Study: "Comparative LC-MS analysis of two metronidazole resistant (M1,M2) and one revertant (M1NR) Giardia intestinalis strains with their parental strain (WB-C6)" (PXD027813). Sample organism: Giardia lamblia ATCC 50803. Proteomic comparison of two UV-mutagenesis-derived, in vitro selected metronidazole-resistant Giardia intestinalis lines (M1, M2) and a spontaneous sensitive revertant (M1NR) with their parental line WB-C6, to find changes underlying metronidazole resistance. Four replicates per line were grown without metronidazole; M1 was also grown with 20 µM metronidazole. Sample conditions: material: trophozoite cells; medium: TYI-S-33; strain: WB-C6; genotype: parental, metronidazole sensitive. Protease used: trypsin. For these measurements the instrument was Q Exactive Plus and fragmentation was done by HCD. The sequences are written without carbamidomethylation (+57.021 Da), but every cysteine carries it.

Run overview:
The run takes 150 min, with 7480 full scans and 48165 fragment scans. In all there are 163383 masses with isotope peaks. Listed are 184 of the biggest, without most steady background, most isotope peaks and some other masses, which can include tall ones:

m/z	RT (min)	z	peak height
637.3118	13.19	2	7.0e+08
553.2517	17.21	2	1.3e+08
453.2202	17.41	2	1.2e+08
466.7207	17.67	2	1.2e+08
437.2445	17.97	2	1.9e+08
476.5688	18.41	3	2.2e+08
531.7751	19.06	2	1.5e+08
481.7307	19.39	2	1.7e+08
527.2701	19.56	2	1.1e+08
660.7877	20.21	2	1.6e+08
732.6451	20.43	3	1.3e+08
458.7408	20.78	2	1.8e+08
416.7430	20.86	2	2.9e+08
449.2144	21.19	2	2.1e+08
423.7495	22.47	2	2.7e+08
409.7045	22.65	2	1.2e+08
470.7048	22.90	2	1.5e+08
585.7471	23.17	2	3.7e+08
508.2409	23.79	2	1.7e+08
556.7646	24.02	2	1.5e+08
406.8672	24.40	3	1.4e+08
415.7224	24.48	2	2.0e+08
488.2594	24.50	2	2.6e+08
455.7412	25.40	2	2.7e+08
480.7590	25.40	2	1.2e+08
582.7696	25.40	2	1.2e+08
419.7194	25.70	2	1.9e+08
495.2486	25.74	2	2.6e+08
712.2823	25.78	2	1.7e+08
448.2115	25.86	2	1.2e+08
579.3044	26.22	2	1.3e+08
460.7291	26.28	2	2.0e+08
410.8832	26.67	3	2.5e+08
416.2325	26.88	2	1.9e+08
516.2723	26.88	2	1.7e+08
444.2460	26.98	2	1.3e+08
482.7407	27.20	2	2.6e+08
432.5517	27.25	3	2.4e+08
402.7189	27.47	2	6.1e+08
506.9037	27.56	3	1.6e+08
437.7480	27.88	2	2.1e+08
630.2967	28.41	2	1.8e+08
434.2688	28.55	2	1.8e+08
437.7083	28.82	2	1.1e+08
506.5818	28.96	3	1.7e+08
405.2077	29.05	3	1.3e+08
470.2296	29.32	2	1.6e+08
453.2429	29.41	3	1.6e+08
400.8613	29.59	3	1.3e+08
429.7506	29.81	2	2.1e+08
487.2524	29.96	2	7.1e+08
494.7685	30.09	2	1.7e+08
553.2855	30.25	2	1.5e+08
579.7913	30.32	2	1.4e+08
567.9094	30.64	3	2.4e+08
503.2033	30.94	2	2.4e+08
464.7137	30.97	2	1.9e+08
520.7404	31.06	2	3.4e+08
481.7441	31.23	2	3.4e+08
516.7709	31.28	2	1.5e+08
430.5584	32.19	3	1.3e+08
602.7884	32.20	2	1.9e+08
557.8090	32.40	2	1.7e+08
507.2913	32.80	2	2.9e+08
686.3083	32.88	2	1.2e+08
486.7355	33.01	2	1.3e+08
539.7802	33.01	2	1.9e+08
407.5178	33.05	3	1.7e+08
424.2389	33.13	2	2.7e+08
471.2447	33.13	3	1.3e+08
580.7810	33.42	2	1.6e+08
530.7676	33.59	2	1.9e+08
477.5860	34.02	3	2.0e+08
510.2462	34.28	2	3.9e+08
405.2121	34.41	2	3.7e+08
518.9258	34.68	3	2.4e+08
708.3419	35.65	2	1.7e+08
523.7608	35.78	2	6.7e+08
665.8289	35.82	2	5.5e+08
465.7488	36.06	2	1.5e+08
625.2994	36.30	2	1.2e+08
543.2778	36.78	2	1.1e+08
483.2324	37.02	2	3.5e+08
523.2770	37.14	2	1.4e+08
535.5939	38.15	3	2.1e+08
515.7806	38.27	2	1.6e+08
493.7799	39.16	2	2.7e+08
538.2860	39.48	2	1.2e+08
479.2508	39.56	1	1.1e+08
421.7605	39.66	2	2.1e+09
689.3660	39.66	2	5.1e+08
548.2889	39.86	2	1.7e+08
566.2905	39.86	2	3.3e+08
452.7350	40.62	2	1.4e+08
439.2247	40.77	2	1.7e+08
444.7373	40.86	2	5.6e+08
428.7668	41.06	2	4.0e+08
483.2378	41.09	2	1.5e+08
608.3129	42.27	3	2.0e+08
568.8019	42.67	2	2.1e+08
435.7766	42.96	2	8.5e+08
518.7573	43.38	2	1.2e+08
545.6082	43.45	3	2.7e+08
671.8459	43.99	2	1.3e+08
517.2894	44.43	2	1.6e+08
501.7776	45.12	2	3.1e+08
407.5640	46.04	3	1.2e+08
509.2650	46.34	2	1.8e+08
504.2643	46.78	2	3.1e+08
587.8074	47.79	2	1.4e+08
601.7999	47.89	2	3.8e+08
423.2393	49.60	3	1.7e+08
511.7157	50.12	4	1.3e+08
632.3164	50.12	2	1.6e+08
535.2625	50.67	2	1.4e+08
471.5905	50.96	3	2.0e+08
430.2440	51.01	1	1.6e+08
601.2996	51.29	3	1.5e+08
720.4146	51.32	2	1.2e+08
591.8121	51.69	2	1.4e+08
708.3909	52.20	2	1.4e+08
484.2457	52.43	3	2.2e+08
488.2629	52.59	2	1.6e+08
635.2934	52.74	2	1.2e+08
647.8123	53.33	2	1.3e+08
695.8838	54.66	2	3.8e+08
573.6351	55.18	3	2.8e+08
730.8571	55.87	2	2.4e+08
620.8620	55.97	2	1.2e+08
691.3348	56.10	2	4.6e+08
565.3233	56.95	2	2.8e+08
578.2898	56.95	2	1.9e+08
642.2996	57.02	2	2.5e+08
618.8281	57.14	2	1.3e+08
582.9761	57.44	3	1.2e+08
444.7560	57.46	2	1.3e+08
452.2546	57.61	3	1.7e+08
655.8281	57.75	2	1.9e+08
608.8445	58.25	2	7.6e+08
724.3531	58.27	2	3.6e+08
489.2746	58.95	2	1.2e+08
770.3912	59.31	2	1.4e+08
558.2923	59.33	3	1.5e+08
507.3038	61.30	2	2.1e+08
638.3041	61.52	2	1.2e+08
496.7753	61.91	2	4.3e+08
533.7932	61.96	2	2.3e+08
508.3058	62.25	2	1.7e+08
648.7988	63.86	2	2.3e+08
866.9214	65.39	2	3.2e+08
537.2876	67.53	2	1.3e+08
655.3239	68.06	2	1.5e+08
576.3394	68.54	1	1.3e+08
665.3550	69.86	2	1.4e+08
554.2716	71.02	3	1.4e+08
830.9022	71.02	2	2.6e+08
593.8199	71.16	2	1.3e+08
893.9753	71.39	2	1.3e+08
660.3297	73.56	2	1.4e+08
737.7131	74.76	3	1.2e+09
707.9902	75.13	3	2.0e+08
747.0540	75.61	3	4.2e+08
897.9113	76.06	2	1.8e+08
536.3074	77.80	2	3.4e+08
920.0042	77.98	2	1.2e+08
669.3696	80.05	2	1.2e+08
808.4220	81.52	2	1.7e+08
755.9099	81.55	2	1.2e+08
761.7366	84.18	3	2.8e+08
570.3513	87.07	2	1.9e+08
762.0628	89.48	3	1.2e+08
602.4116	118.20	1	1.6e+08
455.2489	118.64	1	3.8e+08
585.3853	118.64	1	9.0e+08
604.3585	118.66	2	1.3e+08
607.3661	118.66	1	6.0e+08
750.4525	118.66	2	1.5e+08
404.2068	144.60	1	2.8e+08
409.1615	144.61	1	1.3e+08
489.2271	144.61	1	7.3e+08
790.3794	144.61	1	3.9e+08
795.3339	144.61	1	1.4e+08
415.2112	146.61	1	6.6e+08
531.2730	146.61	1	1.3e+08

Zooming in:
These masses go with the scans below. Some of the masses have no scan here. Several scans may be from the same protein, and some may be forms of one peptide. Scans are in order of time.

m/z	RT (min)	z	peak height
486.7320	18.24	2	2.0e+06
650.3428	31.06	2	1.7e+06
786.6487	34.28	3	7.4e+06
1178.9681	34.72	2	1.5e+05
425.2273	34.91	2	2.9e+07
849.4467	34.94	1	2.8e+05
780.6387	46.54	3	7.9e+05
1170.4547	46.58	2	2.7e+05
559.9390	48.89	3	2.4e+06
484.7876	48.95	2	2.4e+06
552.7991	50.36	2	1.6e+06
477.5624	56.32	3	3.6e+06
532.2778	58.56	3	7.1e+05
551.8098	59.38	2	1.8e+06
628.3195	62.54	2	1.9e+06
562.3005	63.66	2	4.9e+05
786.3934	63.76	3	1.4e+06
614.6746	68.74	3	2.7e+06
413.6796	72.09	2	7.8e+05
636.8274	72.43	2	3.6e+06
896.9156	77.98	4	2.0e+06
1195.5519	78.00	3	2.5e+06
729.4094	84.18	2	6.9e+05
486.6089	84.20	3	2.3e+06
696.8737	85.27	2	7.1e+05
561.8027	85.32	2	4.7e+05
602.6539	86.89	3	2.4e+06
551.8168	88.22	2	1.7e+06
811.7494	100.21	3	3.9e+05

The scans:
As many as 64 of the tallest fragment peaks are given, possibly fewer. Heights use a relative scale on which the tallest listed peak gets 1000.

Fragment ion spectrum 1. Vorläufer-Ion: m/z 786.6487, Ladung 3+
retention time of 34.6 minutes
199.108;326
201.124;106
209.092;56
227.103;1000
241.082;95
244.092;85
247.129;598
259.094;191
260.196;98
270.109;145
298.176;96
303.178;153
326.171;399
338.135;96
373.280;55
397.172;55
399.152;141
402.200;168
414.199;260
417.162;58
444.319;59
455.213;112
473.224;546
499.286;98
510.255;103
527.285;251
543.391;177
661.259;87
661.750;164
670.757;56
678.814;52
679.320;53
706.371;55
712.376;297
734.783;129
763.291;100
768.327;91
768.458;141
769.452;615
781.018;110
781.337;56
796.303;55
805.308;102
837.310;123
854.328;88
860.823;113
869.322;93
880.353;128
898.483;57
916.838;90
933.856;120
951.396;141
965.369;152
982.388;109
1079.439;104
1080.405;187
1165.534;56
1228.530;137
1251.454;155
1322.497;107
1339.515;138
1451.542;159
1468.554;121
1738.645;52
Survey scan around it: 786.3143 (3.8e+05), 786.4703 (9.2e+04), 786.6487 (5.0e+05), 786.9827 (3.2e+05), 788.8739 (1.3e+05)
Sequence: QTENHDEQDGNAEGTEEPEVE isolated at M+1, very likely, 90%
Assignments:
247.129  y2
473.224  y4
326.171  int PEV
661.750  b12-NH3++
1451.542  b13-NH3
1251.454  b11-NH3
1339.515  b12
734.783  b13++
1468.554  b13
933.856  b17-H2O++
455.213  y4-H2O
982.388  b8
1322.497  b12-NH3
805.308  b15-NH3++
763.291  b14++
854.328  b7
661.259  b12-H2O++
417.162  int EGTE
1738.645  b16-NH3

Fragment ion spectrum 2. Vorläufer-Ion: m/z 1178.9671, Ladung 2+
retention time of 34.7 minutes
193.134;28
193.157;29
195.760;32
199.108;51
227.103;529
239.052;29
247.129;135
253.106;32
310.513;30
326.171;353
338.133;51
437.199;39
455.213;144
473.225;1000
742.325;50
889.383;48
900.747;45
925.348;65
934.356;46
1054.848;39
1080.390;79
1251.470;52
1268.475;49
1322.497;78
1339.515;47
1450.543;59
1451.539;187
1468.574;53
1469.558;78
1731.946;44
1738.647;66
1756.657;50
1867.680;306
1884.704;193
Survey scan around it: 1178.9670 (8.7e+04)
Sequence: QTENHDEQDGNAEGTEEPEVE, very likely, 90%
Assignments:
473.225  y4
227.103  int EP
326.171  int PEV
1867.680  b17-NH3
1884.704  b17
1451.539  b13-NH3
455.213  y4-H2O
247.129  y2
1080.390  b9-NH3
1322.497  b12-NH3
1738.647  b16-NH3
1450.543  b13-H2O
1468.574  b13
1251.470  b11-NH3
199.108  int EP-CO
1268.475  b11
889.383  y8
1339.515  b12
934.356  b17-NH3++

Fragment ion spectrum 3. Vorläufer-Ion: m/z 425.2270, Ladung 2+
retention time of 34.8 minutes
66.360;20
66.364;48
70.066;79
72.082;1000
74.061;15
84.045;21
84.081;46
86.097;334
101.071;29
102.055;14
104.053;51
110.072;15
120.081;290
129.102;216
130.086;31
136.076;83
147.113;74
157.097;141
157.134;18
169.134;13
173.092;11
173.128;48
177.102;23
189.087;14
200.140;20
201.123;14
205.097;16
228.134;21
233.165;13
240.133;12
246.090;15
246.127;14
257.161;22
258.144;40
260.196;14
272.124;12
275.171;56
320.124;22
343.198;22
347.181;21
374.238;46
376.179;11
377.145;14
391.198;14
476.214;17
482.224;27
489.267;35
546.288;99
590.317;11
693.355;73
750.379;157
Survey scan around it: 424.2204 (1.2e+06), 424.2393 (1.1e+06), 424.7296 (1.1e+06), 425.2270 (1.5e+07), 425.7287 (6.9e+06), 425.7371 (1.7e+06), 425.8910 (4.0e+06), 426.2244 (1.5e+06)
Sequence: VGFGDVQK, near certain, 99%
Assignments:
72.082  imm(V)
120.081  imm(F)
129.102  a2
750.379  y7
157.097  b2
546.288  y5
147.113  y1
693.355  y6
275.171  y2
84.081  imm(K-NH3)
374.238  y3
258.144  y2-NH3
489.267  y4
130.086  y1-NH3
101.071  imm(Q)
177.102  int GF-CO
257.161  y2-H2O
320.124  int FGD
228.134  int VQ
84.045  imm(Q-NH3)
347.181  y6++
200.140  int VQ-CO
476.214  b5
205.097  int GF
377.145  int GFGD
272.124  int GDV

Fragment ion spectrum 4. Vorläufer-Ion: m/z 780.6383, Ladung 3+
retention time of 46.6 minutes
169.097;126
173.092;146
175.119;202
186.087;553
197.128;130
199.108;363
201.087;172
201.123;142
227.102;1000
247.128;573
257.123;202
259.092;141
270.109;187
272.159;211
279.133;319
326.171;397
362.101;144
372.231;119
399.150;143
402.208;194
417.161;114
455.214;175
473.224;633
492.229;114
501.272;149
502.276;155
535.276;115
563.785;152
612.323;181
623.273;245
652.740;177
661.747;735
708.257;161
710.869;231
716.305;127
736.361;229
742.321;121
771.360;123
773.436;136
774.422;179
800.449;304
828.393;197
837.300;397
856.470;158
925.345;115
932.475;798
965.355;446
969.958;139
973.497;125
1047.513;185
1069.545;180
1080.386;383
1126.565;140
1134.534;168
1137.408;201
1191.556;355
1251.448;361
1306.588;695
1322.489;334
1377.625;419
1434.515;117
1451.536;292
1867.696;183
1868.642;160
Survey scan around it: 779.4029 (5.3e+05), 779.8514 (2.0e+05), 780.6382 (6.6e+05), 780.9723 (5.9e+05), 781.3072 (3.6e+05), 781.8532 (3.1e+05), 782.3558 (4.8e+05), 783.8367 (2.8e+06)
Against scan 2, the neutral mass is about 17.03 Da lighter. The peaks in common include that scan's y2 and y4. Moved by the same mass: that scan's b11 to 1251.448, b12 to 1322.489, b13 to 1451.536, b17 to 1867.696.
Sequence: [Gln->pyro-Glu]-QTENHDEQDGNAEGTEEPEVE, near certain, 99%
Assignments:
661.747  b12++
473.224  y4
247.128  y2
965.355  b8
326.171  int PEV
837.300  b7
1080.386  b9
1251.448  b11
1322.489  b12
1451.536  b13
1137.408  b10
1867.696  b17
652.740  b12-H2O++
455.214  y4-H2O
708.257  b6
1434.515  b13-NH3
925.345  b17-H2O++
417.161  int EGTE

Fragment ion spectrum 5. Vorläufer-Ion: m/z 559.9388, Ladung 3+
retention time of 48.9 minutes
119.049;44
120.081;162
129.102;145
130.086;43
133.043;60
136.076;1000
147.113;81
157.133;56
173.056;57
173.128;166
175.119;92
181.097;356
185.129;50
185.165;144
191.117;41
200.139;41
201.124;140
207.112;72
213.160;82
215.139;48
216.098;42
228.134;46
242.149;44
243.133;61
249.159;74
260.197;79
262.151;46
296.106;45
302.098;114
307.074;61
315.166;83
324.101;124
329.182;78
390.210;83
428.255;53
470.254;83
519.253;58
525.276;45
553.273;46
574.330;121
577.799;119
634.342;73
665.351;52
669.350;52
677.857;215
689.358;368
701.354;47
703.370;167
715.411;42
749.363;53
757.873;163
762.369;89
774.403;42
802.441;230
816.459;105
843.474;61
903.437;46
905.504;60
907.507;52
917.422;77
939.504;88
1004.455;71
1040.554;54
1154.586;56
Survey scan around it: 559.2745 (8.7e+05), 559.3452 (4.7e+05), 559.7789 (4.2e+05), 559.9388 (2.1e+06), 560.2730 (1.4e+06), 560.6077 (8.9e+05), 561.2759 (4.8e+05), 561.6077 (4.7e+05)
Sequence: YCSINTHLGLEQSR, near certain, 99%
Assignments:
136.076  imm(Y)
689.358  y6
802.441  y7
677.857  y12++
173.128  int SI-CO
757.873  y13++
201.124  int SI
324.101  b2
577.799  y10++
175.119  y1
939.504  y8
470.254  y8++
390.210  y3
315.166  int SIN
329.182  int INT
634.342  y11++
243.133  int LE
133.043  imm(C(cam))
519.253  y4
1154.586  y10
1040.554  y9
749.363  y13-NH3++
669.350  y12-NH3++
215.139  int LE-CO
228.134  int IN
262.151  y2
296.106  a2
216.098  int NT
200.139  int IN-CO

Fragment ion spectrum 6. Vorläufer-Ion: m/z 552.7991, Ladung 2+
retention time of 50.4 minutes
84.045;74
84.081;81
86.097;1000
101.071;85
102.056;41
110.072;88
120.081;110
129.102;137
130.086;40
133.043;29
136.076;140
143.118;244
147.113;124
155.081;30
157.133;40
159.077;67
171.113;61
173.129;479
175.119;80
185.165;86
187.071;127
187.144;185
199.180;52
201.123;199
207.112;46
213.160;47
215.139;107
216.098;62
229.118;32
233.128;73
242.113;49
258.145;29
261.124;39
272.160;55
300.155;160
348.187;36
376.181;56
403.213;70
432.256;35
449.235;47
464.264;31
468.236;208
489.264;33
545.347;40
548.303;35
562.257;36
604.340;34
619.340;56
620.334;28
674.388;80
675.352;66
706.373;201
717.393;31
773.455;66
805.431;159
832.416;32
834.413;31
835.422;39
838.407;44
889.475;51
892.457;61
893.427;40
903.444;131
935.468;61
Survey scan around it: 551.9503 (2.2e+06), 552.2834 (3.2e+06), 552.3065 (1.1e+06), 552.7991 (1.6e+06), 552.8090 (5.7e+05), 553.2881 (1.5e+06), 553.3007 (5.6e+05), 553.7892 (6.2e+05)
Sequence: DALVSAVTGSGK, near certain, 99%
Assignments:
86.097  imm(L/I)
706.373  y8
300.155  b3
129.102  y1-H2O
187.071  b2
147.113  y1
84.081  imm(K-NH3)
159.077  a2
619.340  y7
272.160  a3
449.235  y5
130.086  y1-NH3
348.187  y4
548.303  y6
258.145  int VSA

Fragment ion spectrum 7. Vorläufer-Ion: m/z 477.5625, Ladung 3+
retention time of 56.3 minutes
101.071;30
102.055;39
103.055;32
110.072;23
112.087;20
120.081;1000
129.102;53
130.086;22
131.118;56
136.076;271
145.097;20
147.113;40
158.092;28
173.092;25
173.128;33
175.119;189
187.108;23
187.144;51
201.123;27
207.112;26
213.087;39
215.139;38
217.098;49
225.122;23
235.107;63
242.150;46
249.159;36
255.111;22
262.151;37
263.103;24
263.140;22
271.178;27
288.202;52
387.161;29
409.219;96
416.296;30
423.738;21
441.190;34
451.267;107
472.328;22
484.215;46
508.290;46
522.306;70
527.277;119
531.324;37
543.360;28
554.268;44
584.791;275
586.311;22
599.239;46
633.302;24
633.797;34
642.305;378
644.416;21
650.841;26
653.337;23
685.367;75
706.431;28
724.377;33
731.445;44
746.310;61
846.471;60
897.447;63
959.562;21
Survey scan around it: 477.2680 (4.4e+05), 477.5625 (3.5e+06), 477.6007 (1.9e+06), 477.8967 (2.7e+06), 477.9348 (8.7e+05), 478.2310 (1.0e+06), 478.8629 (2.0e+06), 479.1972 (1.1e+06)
Sequence: FDDRPDYAYLR, near certain, 99%
Assignments:
120.081  imm(F)
642.305  y10++
584.791  y9++
136.076  imm(Y)
175.119  y1
527.277  y8++
451.267  y3
685.367  y5
522.306  y4
897.447  y7
235.107  a2
746.310  b6
288.202  y2
484.215  int DDRP
213.087  int PD
633.797  y10-NH3++
387.161  int DDR
158.092  y1-NH3
271.178  y2-NH3
263.103  b2
633.302  y10-H2O++
112.087  imm(R-NH3)

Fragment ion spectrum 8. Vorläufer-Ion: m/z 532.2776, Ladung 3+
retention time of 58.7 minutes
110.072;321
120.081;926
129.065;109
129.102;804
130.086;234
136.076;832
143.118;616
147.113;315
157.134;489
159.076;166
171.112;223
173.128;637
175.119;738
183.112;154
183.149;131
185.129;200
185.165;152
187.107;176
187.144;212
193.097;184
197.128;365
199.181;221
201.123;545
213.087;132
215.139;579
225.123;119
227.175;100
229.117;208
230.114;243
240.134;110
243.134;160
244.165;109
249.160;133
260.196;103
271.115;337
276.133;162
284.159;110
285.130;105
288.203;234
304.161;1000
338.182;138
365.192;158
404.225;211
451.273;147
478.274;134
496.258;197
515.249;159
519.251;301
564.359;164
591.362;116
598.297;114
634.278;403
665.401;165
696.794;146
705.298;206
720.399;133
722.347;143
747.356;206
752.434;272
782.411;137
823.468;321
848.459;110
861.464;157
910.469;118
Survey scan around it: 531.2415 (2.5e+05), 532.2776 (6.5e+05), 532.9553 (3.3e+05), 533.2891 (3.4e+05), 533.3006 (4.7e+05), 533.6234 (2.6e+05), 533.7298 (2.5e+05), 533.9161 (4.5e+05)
Sequence: unidentified

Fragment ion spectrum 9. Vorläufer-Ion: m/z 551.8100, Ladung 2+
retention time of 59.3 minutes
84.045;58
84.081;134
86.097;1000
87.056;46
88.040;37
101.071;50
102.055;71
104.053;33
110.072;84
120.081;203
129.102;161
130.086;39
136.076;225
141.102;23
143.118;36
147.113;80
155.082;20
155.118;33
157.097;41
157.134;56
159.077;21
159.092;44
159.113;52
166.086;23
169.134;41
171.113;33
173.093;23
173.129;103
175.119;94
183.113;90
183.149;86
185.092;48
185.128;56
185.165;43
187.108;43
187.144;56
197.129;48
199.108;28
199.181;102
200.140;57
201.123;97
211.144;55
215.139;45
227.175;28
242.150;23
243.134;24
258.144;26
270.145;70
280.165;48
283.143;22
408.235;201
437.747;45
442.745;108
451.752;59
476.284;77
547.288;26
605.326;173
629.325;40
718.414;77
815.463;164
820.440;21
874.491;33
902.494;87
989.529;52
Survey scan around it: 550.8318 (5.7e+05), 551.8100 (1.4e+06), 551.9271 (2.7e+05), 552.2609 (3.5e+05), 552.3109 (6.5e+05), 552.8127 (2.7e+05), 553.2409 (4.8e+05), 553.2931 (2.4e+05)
Sequence: LSSPIESLTR, near certain, 99%
Assignments:
86.097  imm(L/I)
408.235  y7++
605.326  y5
815.463  y7
442.745  y8-H2O++
173.129  a2
201.123  b2
175.119  y1
183.113  b2-H2O
902.494  y8
183.149  int PI-CO
718.414  y6
476.284  y4
102.055  imm(E)
270.145  b3-H2O
451.752  y8++
84.045  imm(E-H2O)
187.144  int LT-CO
211.144  int PI
989.529  y9
185.092  int SP
197.129  int LT-H2O
215.139  int LT
157.097  int SP-CO
243.134  int IE

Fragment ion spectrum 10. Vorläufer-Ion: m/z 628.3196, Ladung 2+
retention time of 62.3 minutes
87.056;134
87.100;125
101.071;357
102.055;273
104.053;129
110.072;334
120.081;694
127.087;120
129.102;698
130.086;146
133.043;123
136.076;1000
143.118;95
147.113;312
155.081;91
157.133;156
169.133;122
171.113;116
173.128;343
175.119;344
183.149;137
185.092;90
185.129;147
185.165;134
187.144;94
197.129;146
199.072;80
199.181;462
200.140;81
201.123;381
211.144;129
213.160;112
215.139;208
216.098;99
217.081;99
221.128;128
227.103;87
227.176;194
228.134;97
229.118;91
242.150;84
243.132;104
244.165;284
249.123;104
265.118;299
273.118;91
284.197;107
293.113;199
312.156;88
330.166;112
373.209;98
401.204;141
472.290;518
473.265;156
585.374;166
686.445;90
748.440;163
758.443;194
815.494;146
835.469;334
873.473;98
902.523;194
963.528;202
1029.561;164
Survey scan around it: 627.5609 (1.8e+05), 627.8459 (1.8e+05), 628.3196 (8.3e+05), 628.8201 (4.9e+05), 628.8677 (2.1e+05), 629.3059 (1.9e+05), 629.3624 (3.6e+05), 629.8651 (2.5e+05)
Sequence: YEQSYIPSLR, near certain, 99%
Assignments:
136.076  imm(Y)
472.290  y4
101.071  imm(Q)
175.119  y1
835.469  y7
265.118  a2
102.055  imm(E)
963.528  y8
293.113  b2
585.374  y5
748.440  y6
473.265  y8-H2O++

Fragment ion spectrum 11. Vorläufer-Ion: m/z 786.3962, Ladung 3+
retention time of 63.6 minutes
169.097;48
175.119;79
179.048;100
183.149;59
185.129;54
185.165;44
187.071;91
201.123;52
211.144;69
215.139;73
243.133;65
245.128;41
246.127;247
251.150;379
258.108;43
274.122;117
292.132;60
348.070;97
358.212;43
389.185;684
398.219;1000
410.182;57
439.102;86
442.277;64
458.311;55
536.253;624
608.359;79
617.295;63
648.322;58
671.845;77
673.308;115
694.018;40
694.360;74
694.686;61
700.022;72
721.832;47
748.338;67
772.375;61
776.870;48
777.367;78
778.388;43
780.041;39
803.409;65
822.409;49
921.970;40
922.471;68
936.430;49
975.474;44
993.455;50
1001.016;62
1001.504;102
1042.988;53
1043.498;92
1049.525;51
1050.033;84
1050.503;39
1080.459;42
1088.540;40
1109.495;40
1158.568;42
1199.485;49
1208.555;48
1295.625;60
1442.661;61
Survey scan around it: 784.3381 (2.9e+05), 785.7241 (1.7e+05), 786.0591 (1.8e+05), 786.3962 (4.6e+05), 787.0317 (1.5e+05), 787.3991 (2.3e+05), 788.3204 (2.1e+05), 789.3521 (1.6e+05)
Sequence: ADAPGTSITFVHDNAQEQNVLK isolated at M+2, toss-up, 55%
Assignments:
187.071  b2
1050.033  y19++ isotope
700.022  y19+++
922.471  y16++ isotope
1001.016  y18++
1295.625  y11
648.322  y11++
1049.525  y19++
258.108  b3
1158.568  y10
921.970  y16++
780.041  prec-NH3+++

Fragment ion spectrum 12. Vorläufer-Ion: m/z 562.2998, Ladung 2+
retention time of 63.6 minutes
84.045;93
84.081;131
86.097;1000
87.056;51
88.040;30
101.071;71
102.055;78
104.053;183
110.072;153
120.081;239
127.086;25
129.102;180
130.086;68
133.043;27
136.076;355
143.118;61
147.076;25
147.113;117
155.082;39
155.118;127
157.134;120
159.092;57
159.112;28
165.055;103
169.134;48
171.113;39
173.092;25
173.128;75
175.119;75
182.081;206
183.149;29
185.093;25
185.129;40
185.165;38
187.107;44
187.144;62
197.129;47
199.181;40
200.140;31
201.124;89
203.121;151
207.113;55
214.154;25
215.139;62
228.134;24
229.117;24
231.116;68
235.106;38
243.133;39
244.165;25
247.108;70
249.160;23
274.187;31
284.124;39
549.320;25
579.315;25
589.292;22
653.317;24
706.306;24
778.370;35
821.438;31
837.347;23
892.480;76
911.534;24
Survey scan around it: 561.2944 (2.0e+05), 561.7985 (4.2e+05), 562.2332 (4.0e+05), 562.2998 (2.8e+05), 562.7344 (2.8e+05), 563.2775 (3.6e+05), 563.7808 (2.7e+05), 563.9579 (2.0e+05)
Sequence: VMAEISTIMK isolated at M+1, toss-up, 50%
Assignments:
86.097  imm(L/I)
104.053  imm(M)
129.102  y1-H2O
203.121  a2
84.081  imm(K-NH3)
147.113  y1
84.045  imm(E-H2O)
102.055  imm(E)
892.480  y8
130.086  y1-NH3
231.116  b2
821.438  y7
579.315  y5

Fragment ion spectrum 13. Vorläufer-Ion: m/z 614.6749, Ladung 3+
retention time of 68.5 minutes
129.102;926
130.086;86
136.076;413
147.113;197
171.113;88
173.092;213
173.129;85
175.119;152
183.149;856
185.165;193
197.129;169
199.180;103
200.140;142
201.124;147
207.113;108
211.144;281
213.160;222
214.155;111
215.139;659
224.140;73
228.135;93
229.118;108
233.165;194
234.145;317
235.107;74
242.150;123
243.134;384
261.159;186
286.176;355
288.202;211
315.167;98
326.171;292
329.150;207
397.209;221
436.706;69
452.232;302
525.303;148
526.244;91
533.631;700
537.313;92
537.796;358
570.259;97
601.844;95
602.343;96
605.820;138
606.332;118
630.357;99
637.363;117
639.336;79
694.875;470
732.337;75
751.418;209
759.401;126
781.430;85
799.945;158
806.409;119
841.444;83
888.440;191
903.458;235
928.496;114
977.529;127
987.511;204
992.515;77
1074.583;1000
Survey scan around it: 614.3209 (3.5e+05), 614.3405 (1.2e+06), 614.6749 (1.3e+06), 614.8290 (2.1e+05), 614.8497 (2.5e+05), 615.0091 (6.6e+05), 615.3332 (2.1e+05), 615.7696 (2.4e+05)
Sequence: LEPIDAKPPQLLYESK isolated at M+1, near certain, 98%
Assignments:
1074.583  y9
129.102  y1-H2O
533.631  y14+++
215.139  a2
694.875  y12++
136.076  imm(Y)
243.134  b2
537.796  y9++
234.145  y2
326.171  int PID
397.209  int PIDA
173.092  y3-H2O++
751.418  y13++
147.113  y1
799.945  y14++
525.303  int PIDAK
977.529  y8
637.363  y11++
315.167  int DAK
602.343  b11++ isotope
601.844  b11++
130.086  y1-NH3
639.336  b6

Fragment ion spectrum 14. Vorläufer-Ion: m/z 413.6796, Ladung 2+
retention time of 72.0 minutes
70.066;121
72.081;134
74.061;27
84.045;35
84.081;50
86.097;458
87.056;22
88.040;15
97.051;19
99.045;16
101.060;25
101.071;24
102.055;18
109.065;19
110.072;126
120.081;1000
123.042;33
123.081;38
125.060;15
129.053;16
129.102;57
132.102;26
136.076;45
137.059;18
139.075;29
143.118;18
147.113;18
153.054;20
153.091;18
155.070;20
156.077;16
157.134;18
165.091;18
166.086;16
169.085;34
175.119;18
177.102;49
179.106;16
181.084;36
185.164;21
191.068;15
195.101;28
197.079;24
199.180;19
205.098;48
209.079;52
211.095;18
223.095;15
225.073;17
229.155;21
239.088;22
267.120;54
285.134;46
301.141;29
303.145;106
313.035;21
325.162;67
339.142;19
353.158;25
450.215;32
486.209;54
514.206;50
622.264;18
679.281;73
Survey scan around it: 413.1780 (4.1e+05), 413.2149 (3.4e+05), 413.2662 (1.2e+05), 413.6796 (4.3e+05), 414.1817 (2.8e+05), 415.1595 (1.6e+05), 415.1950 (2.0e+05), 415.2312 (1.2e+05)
Sequence: FGGDFHF, very likely, 95%
Assignments:
120.081  imm(F)
110.072  imm(H)
303.145  y2
679.281  y6
177.102  a2
205.098  b2
285.134  y2-H2O
450.215  y3
622.264  y5
166.086  y1
88.040  imm(D)

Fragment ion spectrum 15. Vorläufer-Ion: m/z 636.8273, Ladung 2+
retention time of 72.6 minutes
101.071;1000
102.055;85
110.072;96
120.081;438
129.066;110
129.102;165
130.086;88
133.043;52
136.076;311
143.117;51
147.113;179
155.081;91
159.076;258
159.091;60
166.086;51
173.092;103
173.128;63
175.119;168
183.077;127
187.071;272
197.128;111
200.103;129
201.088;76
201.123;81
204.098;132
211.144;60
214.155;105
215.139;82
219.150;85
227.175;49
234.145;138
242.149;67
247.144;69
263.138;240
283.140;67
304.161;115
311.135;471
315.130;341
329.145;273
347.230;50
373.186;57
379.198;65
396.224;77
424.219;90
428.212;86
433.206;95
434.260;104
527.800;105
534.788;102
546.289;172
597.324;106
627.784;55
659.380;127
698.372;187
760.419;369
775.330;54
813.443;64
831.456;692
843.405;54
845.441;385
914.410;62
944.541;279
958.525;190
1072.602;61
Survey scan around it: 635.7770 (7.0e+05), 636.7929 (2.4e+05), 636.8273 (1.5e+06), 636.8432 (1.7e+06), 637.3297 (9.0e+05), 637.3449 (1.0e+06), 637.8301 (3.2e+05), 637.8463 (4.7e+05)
Sequence: DAQLFTYSISK, near certain, 99%
Assignments:
101.071  imm(Q)
120.081  imm(F)
845.441  y7
315.130  b3
136.076  imm(Y)
187.071  b2
159.076  a2
958.525  y8
698.372  y6
147.113  y1
129.102  y1-H2O
234.145  y2
597.324  y5
434.260  y4
534.788  y9-H2O++
130.086  y1-NH3
428.212  b4
347.230  y3
Likely interfering peptide: EAQIATLLEER, 2+, precursor 636.84. Ions: y1 175.119, b2 201.088, y2 304.161, b3 329.145, y3 433.206, y4 546.289, y6 760.419, y7 831.456, y8 944.541, y9 1072.602

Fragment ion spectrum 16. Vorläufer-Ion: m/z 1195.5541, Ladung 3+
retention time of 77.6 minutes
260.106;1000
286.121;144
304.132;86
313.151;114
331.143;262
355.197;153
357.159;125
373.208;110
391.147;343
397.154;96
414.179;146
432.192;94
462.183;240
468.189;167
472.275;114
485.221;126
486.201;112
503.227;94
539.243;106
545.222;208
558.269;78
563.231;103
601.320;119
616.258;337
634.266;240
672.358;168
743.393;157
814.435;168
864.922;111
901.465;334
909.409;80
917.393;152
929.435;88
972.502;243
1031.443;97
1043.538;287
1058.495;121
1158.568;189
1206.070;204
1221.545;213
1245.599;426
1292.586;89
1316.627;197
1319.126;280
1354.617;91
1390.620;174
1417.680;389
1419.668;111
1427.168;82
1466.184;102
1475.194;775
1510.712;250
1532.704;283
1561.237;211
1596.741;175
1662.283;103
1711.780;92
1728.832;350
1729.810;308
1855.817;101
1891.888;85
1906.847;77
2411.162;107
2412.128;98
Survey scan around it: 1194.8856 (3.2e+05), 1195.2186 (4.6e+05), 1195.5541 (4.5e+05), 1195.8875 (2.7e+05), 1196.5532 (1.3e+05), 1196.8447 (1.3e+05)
Sequence: MQMATAPTNPEPHGVEYPVDTASDAASAAAEVEPK isolated at M+2, near certain, 99%
Assignments:
260.106  b2
1475.194  y29++
1245.599  y13
1417.680  y15
1728.832  y18
391.147  b3
616.258  b6-H2O
901.465  y9
1043.538  y11
1532.704  y16
1319.126  y26++
331.143  int QMA
1510.712  y30++
972.502  y10
462.183  b4
634.266  b6
1561.237  y31++
545.222  b5-H2O
1206.070  y24++
1316.627  y14
1158.568  y12
1596.741  y32++
672.358  y6
814.435  y8
743.393  y7
355.197  y3-H2O
286.121  int MAT-H2O
601.320  y5
313.151  int PTN
472.275  y4
864.922  y18++
373.208  y3
2411.162  y24
539.243  int PTNPE
563.231  b5
1662.283  y33++
1466.184  y29-H2O++
432.192  int QMAT
304.132  int MAT
1891.888  y19

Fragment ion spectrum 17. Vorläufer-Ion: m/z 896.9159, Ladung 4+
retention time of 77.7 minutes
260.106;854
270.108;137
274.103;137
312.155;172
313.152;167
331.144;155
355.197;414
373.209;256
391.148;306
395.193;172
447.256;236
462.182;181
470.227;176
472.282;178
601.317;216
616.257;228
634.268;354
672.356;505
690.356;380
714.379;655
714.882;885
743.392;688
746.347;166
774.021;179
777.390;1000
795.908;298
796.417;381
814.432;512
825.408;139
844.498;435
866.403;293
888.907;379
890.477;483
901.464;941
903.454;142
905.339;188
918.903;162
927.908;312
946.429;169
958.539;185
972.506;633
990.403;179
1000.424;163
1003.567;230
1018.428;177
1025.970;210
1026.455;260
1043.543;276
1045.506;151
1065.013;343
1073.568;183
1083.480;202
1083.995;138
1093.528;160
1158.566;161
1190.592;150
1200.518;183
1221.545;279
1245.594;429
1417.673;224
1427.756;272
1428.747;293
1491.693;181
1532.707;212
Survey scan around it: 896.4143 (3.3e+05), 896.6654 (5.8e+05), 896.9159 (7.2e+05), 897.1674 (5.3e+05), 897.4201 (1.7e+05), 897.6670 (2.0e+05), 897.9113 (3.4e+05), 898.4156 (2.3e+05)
Sequence: MQMATAPTNPEPHGVEYPVDTASDAASAAAEVEPK isolated at M+2, near certain, 99%
Assignments:
901.464  y9
260.106  b2
743.392  y7
972.506  y10
814.432  y8
672.356  y6
1245.594  y13
355.197  y3-H2O
796.417  y8-H2O
634.268  b6
927.908  b17++
391.148  b3
1043.543  y11
373.209  y3
616.257  b6-H2O
1417.673  y15
601.317  y5
1532.707  y16
1025.970  b19++
1083.480  b20++
462.182  b4
472.282  y4
312.155  int PVD
313.152  int PTN
918.903  b17-H2O++
1158.566  y12
331.144  int QMA
274.103  int ASD

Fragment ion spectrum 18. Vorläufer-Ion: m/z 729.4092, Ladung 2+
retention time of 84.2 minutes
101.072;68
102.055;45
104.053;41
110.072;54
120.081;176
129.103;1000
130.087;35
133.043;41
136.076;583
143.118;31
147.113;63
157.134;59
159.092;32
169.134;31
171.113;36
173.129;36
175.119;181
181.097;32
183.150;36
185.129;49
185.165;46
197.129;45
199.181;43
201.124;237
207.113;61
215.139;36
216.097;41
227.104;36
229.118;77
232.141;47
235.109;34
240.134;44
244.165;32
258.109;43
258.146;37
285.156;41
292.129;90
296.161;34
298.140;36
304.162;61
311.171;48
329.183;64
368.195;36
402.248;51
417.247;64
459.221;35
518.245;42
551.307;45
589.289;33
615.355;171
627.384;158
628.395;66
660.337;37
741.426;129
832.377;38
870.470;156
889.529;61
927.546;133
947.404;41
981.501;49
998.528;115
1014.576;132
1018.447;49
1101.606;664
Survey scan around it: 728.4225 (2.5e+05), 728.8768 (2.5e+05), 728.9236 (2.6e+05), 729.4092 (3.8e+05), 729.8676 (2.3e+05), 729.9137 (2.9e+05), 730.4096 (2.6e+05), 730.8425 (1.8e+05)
Sequence: DIKPDNFLIGLGR, near certain, 99%
Assignments:
1101.606  y10
201.124  a2
175.119  y1
120.081  imm(F)
615.355  y11++
229.118  b2
889.529  y8
402.248  y4
232.141  y2
551.307  y10++

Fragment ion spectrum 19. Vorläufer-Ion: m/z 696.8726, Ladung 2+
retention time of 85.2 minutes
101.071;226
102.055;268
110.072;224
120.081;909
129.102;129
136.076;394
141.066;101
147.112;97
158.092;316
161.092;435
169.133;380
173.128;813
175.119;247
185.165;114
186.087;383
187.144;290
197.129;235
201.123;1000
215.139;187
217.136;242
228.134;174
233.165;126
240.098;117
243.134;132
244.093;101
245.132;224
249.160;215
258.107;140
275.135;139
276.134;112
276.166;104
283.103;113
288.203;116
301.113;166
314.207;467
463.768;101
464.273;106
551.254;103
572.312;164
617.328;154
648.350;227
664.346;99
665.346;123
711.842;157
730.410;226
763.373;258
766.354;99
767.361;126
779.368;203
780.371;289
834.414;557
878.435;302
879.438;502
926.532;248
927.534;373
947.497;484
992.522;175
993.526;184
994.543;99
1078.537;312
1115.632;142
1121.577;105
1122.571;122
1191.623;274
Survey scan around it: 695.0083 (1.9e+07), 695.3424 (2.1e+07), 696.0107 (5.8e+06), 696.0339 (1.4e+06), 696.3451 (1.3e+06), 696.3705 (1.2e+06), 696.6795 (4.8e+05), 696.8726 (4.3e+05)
Sequence: TVLMLADQMITR isolated at M+1, near certain, 99%
Assignments:
201.123  b2
173.128  a2
834.414  y7
947.497  y8
314.207  b3
158.092  y1-NH3
1078.537  y9
1191.623  y10
763.373  y6
175.119  y1
648.350  y5
101.071  imm(Q)
276.166  y2

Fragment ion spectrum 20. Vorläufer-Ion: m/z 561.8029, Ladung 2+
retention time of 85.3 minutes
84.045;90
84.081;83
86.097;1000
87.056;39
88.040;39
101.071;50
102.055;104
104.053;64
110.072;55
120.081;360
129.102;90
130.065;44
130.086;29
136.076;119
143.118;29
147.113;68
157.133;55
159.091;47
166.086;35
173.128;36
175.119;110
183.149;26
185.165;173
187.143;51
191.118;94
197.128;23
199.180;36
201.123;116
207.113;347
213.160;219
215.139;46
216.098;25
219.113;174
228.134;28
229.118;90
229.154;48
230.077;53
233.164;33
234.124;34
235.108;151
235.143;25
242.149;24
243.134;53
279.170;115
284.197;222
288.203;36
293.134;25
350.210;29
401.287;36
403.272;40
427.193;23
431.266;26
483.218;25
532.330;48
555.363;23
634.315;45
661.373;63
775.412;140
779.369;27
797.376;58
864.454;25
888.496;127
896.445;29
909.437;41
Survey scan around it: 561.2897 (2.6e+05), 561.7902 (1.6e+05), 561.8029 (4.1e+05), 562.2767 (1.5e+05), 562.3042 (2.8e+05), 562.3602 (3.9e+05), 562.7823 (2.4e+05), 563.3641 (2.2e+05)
Sequence: SFLNEMLIR, near certain, 99%
Assignments:
86.097  imm(L/I)
120.081  imm(F)
207.113  a2
235.108  b2
775.412  y6
888.496  y7
175.119  y1
102.055  imm(E)
84.045  imm(E-H2O)
104.053  imm(M)
661.373  y5
532.330  y4
87.056  imm(N)
288.203  y2
401.287  y3
228.134  int LN

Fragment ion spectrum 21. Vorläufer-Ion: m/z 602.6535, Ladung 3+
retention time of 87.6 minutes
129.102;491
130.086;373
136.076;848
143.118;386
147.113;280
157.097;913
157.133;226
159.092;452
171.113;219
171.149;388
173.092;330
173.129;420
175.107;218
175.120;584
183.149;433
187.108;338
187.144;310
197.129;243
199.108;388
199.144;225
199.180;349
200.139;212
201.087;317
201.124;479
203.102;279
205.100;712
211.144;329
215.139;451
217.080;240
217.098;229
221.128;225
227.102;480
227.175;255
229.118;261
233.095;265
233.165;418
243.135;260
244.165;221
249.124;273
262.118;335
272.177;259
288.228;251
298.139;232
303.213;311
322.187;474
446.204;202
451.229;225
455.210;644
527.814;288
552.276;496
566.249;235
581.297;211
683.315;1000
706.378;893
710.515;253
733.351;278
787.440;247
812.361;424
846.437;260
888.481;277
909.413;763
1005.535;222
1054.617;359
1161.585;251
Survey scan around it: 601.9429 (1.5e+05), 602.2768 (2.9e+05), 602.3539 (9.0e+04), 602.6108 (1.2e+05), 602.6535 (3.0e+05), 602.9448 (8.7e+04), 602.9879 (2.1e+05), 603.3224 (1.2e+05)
Sequence: TMSVILDSLLNSNDKR, very likely, 90%
Assignments:
205.100  a2
175.120  y1
303.213  y2
733.351  y6
233.095  b2
846.437  y7
1161.585  y10
787.440  y14++
581.297  y10++
Likely interfering peptide: TTFTDLTDPEMTEFR, 3+, precursor 601.94. Ions: b2 203.102, y2 322.187, y3 451.229, y4 552.276, b5 566.249, y5 683.315, y6 812.361, y7 909.413

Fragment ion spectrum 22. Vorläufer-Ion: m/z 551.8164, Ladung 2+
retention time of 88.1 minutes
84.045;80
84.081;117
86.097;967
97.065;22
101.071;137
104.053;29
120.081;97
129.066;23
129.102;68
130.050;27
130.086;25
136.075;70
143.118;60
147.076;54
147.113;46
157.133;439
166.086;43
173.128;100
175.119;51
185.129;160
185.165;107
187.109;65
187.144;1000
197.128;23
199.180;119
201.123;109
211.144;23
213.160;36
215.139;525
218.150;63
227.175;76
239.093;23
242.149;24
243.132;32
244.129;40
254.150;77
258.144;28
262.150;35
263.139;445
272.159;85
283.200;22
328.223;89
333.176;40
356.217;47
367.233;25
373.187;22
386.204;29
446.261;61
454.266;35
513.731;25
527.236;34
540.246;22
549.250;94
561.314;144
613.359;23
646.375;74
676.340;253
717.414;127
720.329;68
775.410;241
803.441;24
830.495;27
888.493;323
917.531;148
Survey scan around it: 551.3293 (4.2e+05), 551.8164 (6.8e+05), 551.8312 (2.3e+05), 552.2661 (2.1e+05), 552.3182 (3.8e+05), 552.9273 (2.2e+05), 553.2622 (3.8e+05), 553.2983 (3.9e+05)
Sequence: TLLVDWISR, near certain, 99%
Assignments:
187.144  a2
86.097  imm(L/I)
215.139  b2
888.493  y7
676.340  y5
775.410  y6
561.314  y4
199.180  int LL-CO
201.123  int IS
185.165  int LV-CO
173.128  int IS-CO
328.223  b3
227.175  int LL
175.119  y1
213.160  int LV
262.150  y2
197.128  b2-H2O

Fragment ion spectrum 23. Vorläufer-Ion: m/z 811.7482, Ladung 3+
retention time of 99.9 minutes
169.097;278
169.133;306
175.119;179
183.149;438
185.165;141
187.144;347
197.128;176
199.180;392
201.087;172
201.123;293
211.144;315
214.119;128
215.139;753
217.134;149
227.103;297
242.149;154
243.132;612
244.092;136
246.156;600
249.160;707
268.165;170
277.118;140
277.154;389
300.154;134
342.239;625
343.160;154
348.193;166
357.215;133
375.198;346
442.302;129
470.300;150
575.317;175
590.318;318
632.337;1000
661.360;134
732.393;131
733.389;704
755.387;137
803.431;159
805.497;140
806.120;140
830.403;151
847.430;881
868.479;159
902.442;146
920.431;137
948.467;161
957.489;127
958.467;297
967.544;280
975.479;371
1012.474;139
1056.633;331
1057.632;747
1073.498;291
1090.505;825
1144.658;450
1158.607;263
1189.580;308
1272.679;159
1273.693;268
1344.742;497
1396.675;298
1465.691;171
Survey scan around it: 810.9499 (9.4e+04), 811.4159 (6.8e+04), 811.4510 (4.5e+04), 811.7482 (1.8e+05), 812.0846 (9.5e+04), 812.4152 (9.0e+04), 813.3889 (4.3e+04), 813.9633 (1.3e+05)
Sequence: LEGSPAVTLVFEVDQNTGSIEAR isolated at M+1, near certain, 99%
Assignments:
632.337  y6
847.430  y8
1090.505  y10
215.139  a2
733.389  y7
243.132  b2
246.156  y2
975.479  y9
375.198  y3
1189.580  y11
958.467  y9-NH3
201.123  int VT
1073.498  y10-NH3
967.544  b10
169.097  int PA
175.119  y1
575.317  y5
201.087  int EA
1465.691  y13
268.165  int PAV
868.479  b9
343.160  int VDQ
830.403  y8-NH3
277.118  int FE
755.387  b8
244.092  int DQ
300.154  b3
957.489  y9-H2O

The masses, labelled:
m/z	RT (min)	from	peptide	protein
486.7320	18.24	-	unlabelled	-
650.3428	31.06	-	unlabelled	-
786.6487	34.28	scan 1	QTENHDEQDGNAEGTEEPEVE isolated at M+1	Uncharacterized protein (A8BFU4)
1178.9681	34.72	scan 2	QTENHDEQDGNAEGTEEPEVE	Uncharacterized protein (A8BFU4)
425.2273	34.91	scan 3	VGFGDVQK	Uncharacterized protein (A8BFU4)
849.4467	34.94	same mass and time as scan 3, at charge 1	VGFGDVQK	Uncharacterized protein (A8BFU4)
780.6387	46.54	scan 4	[Gln->pyro-Glu]-QTENHDEQDGNAEGTEEPEVE	Uncharacterized protein (A8BFU4)
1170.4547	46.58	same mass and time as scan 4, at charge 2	[Gln->pyro-Glu]-QTENHDEQDGNAEGTEEPEVE	Uncharacterized protein (A8BFU4)
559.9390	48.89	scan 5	YCSINTHLGLEQSR	non-specific serine/threonine protein kinase (A8BYV1)
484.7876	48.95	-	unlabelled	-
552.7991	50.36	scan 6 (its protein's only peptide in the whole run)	DALVSAVTGSGK	ATP-dependent RNA helicase (A8BCX9) (rests on one peptide)
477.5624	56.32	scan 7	FDDRPDYAYLR	non-specific serine/threonine protein kinase (A8BYV1)
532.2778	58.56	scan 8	unlabelled	-
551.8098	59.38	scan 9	LSSPIESLTR	non-specific serine/threonine protein kinase (A8BYV1)
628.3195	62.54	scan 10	YEQSYIPSLR	G2/mitotic-specific cyclin B (A8B940)
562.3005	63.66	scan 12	VMAEISTIMK isolated at M+1 (uncertain)	G2/mitotic-specific cyclin B (A8B940), if the peptide is right
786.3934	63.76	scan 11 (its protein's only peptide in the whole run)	ADAPGTSITFVHDNAQEQNVLK isolated at M+2 (uncertain)	ATP-dependent RNA helicase (A8BCX9), if the peptide is right (rests on one peptide)
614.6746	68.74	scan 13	LEPIDAKPPQLLYESK isolated at M+1	non-specific serine/threonine protein kinase (A8BYV1)
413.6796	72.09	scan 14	FGGDFHF	non-specific serine/threonine protein kinase (A8BYV1)
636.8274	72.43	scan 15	DAQLFTYSISK	Uncharacterized protein (A8BFU4)
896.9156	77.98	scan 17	MQMATAPTNPEPHGVEYPVDTASDAASAAAEVEPK isolated at M+2	Uncharacterized protein (A8BFU4)
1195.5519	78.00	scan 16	MQMATAPTNPEPHGVEYPVDTASDAASAAAEVEPK isolated at M+2	Uncharacterized protein (A8BFU4)
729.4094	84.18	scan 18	DIKPDNFLIGLGR	non-specific serine/threonine protein kinase (A8BYV1)
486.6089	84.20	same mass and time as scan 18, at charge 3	DIKPDNFLIGLGR	non-specific serine/threonine protein kinase (A8BYV1)
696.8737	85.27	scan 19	TVLMLADQMITR isolated at M+1	non-specific serine/threonine protein kinase (A8BYV1)
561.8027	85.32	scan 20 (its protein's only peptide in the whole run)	SFLNEMLIR	SnRNP Sm-like protein (A8BRN2) (rests on one peptide)
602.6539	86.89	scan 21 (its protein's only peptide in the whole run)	TMSVILDSLLNSNDKR	Protein SDA1 (A8BNX5) (rests on one peptide)
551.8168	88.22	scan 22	TLLVDWISR	G2/mitotic-specific cyclin B (A8B940)
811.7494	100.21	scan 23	LEGSPAVTLVFEVDQNTGSIEAR isolated at M+1	Uncharacterized protein (A8BFU4)

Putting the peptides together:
- Scans 1, 2, 3, 4, 15, 16, 17 and 23: 5 peptides of Uncharacterized protein (GL50803_009780, A8BFU4). These scans cover residues 43-50, 103-125, 152-162 and 194-249 of its 249 residues.
- Scans 5, 7, 9, 13, 14, 18 and 19: 7 peptides of non-specific serine/threonine protein kinase (GL50803_007537, A8BYV1). These scans cover residues 40-55, 105-116, 129-141, 178-191, 232-241, 259-269 and 395-401 of its 401 residues.
- Scans 10 and 22: 2 peptides of G2/mitotic-specific cyclin B (GL50803_003977, A8B940). These scans cover residues 92-100 and 147-156 of its 341 residues. Scan 12 may belong here too.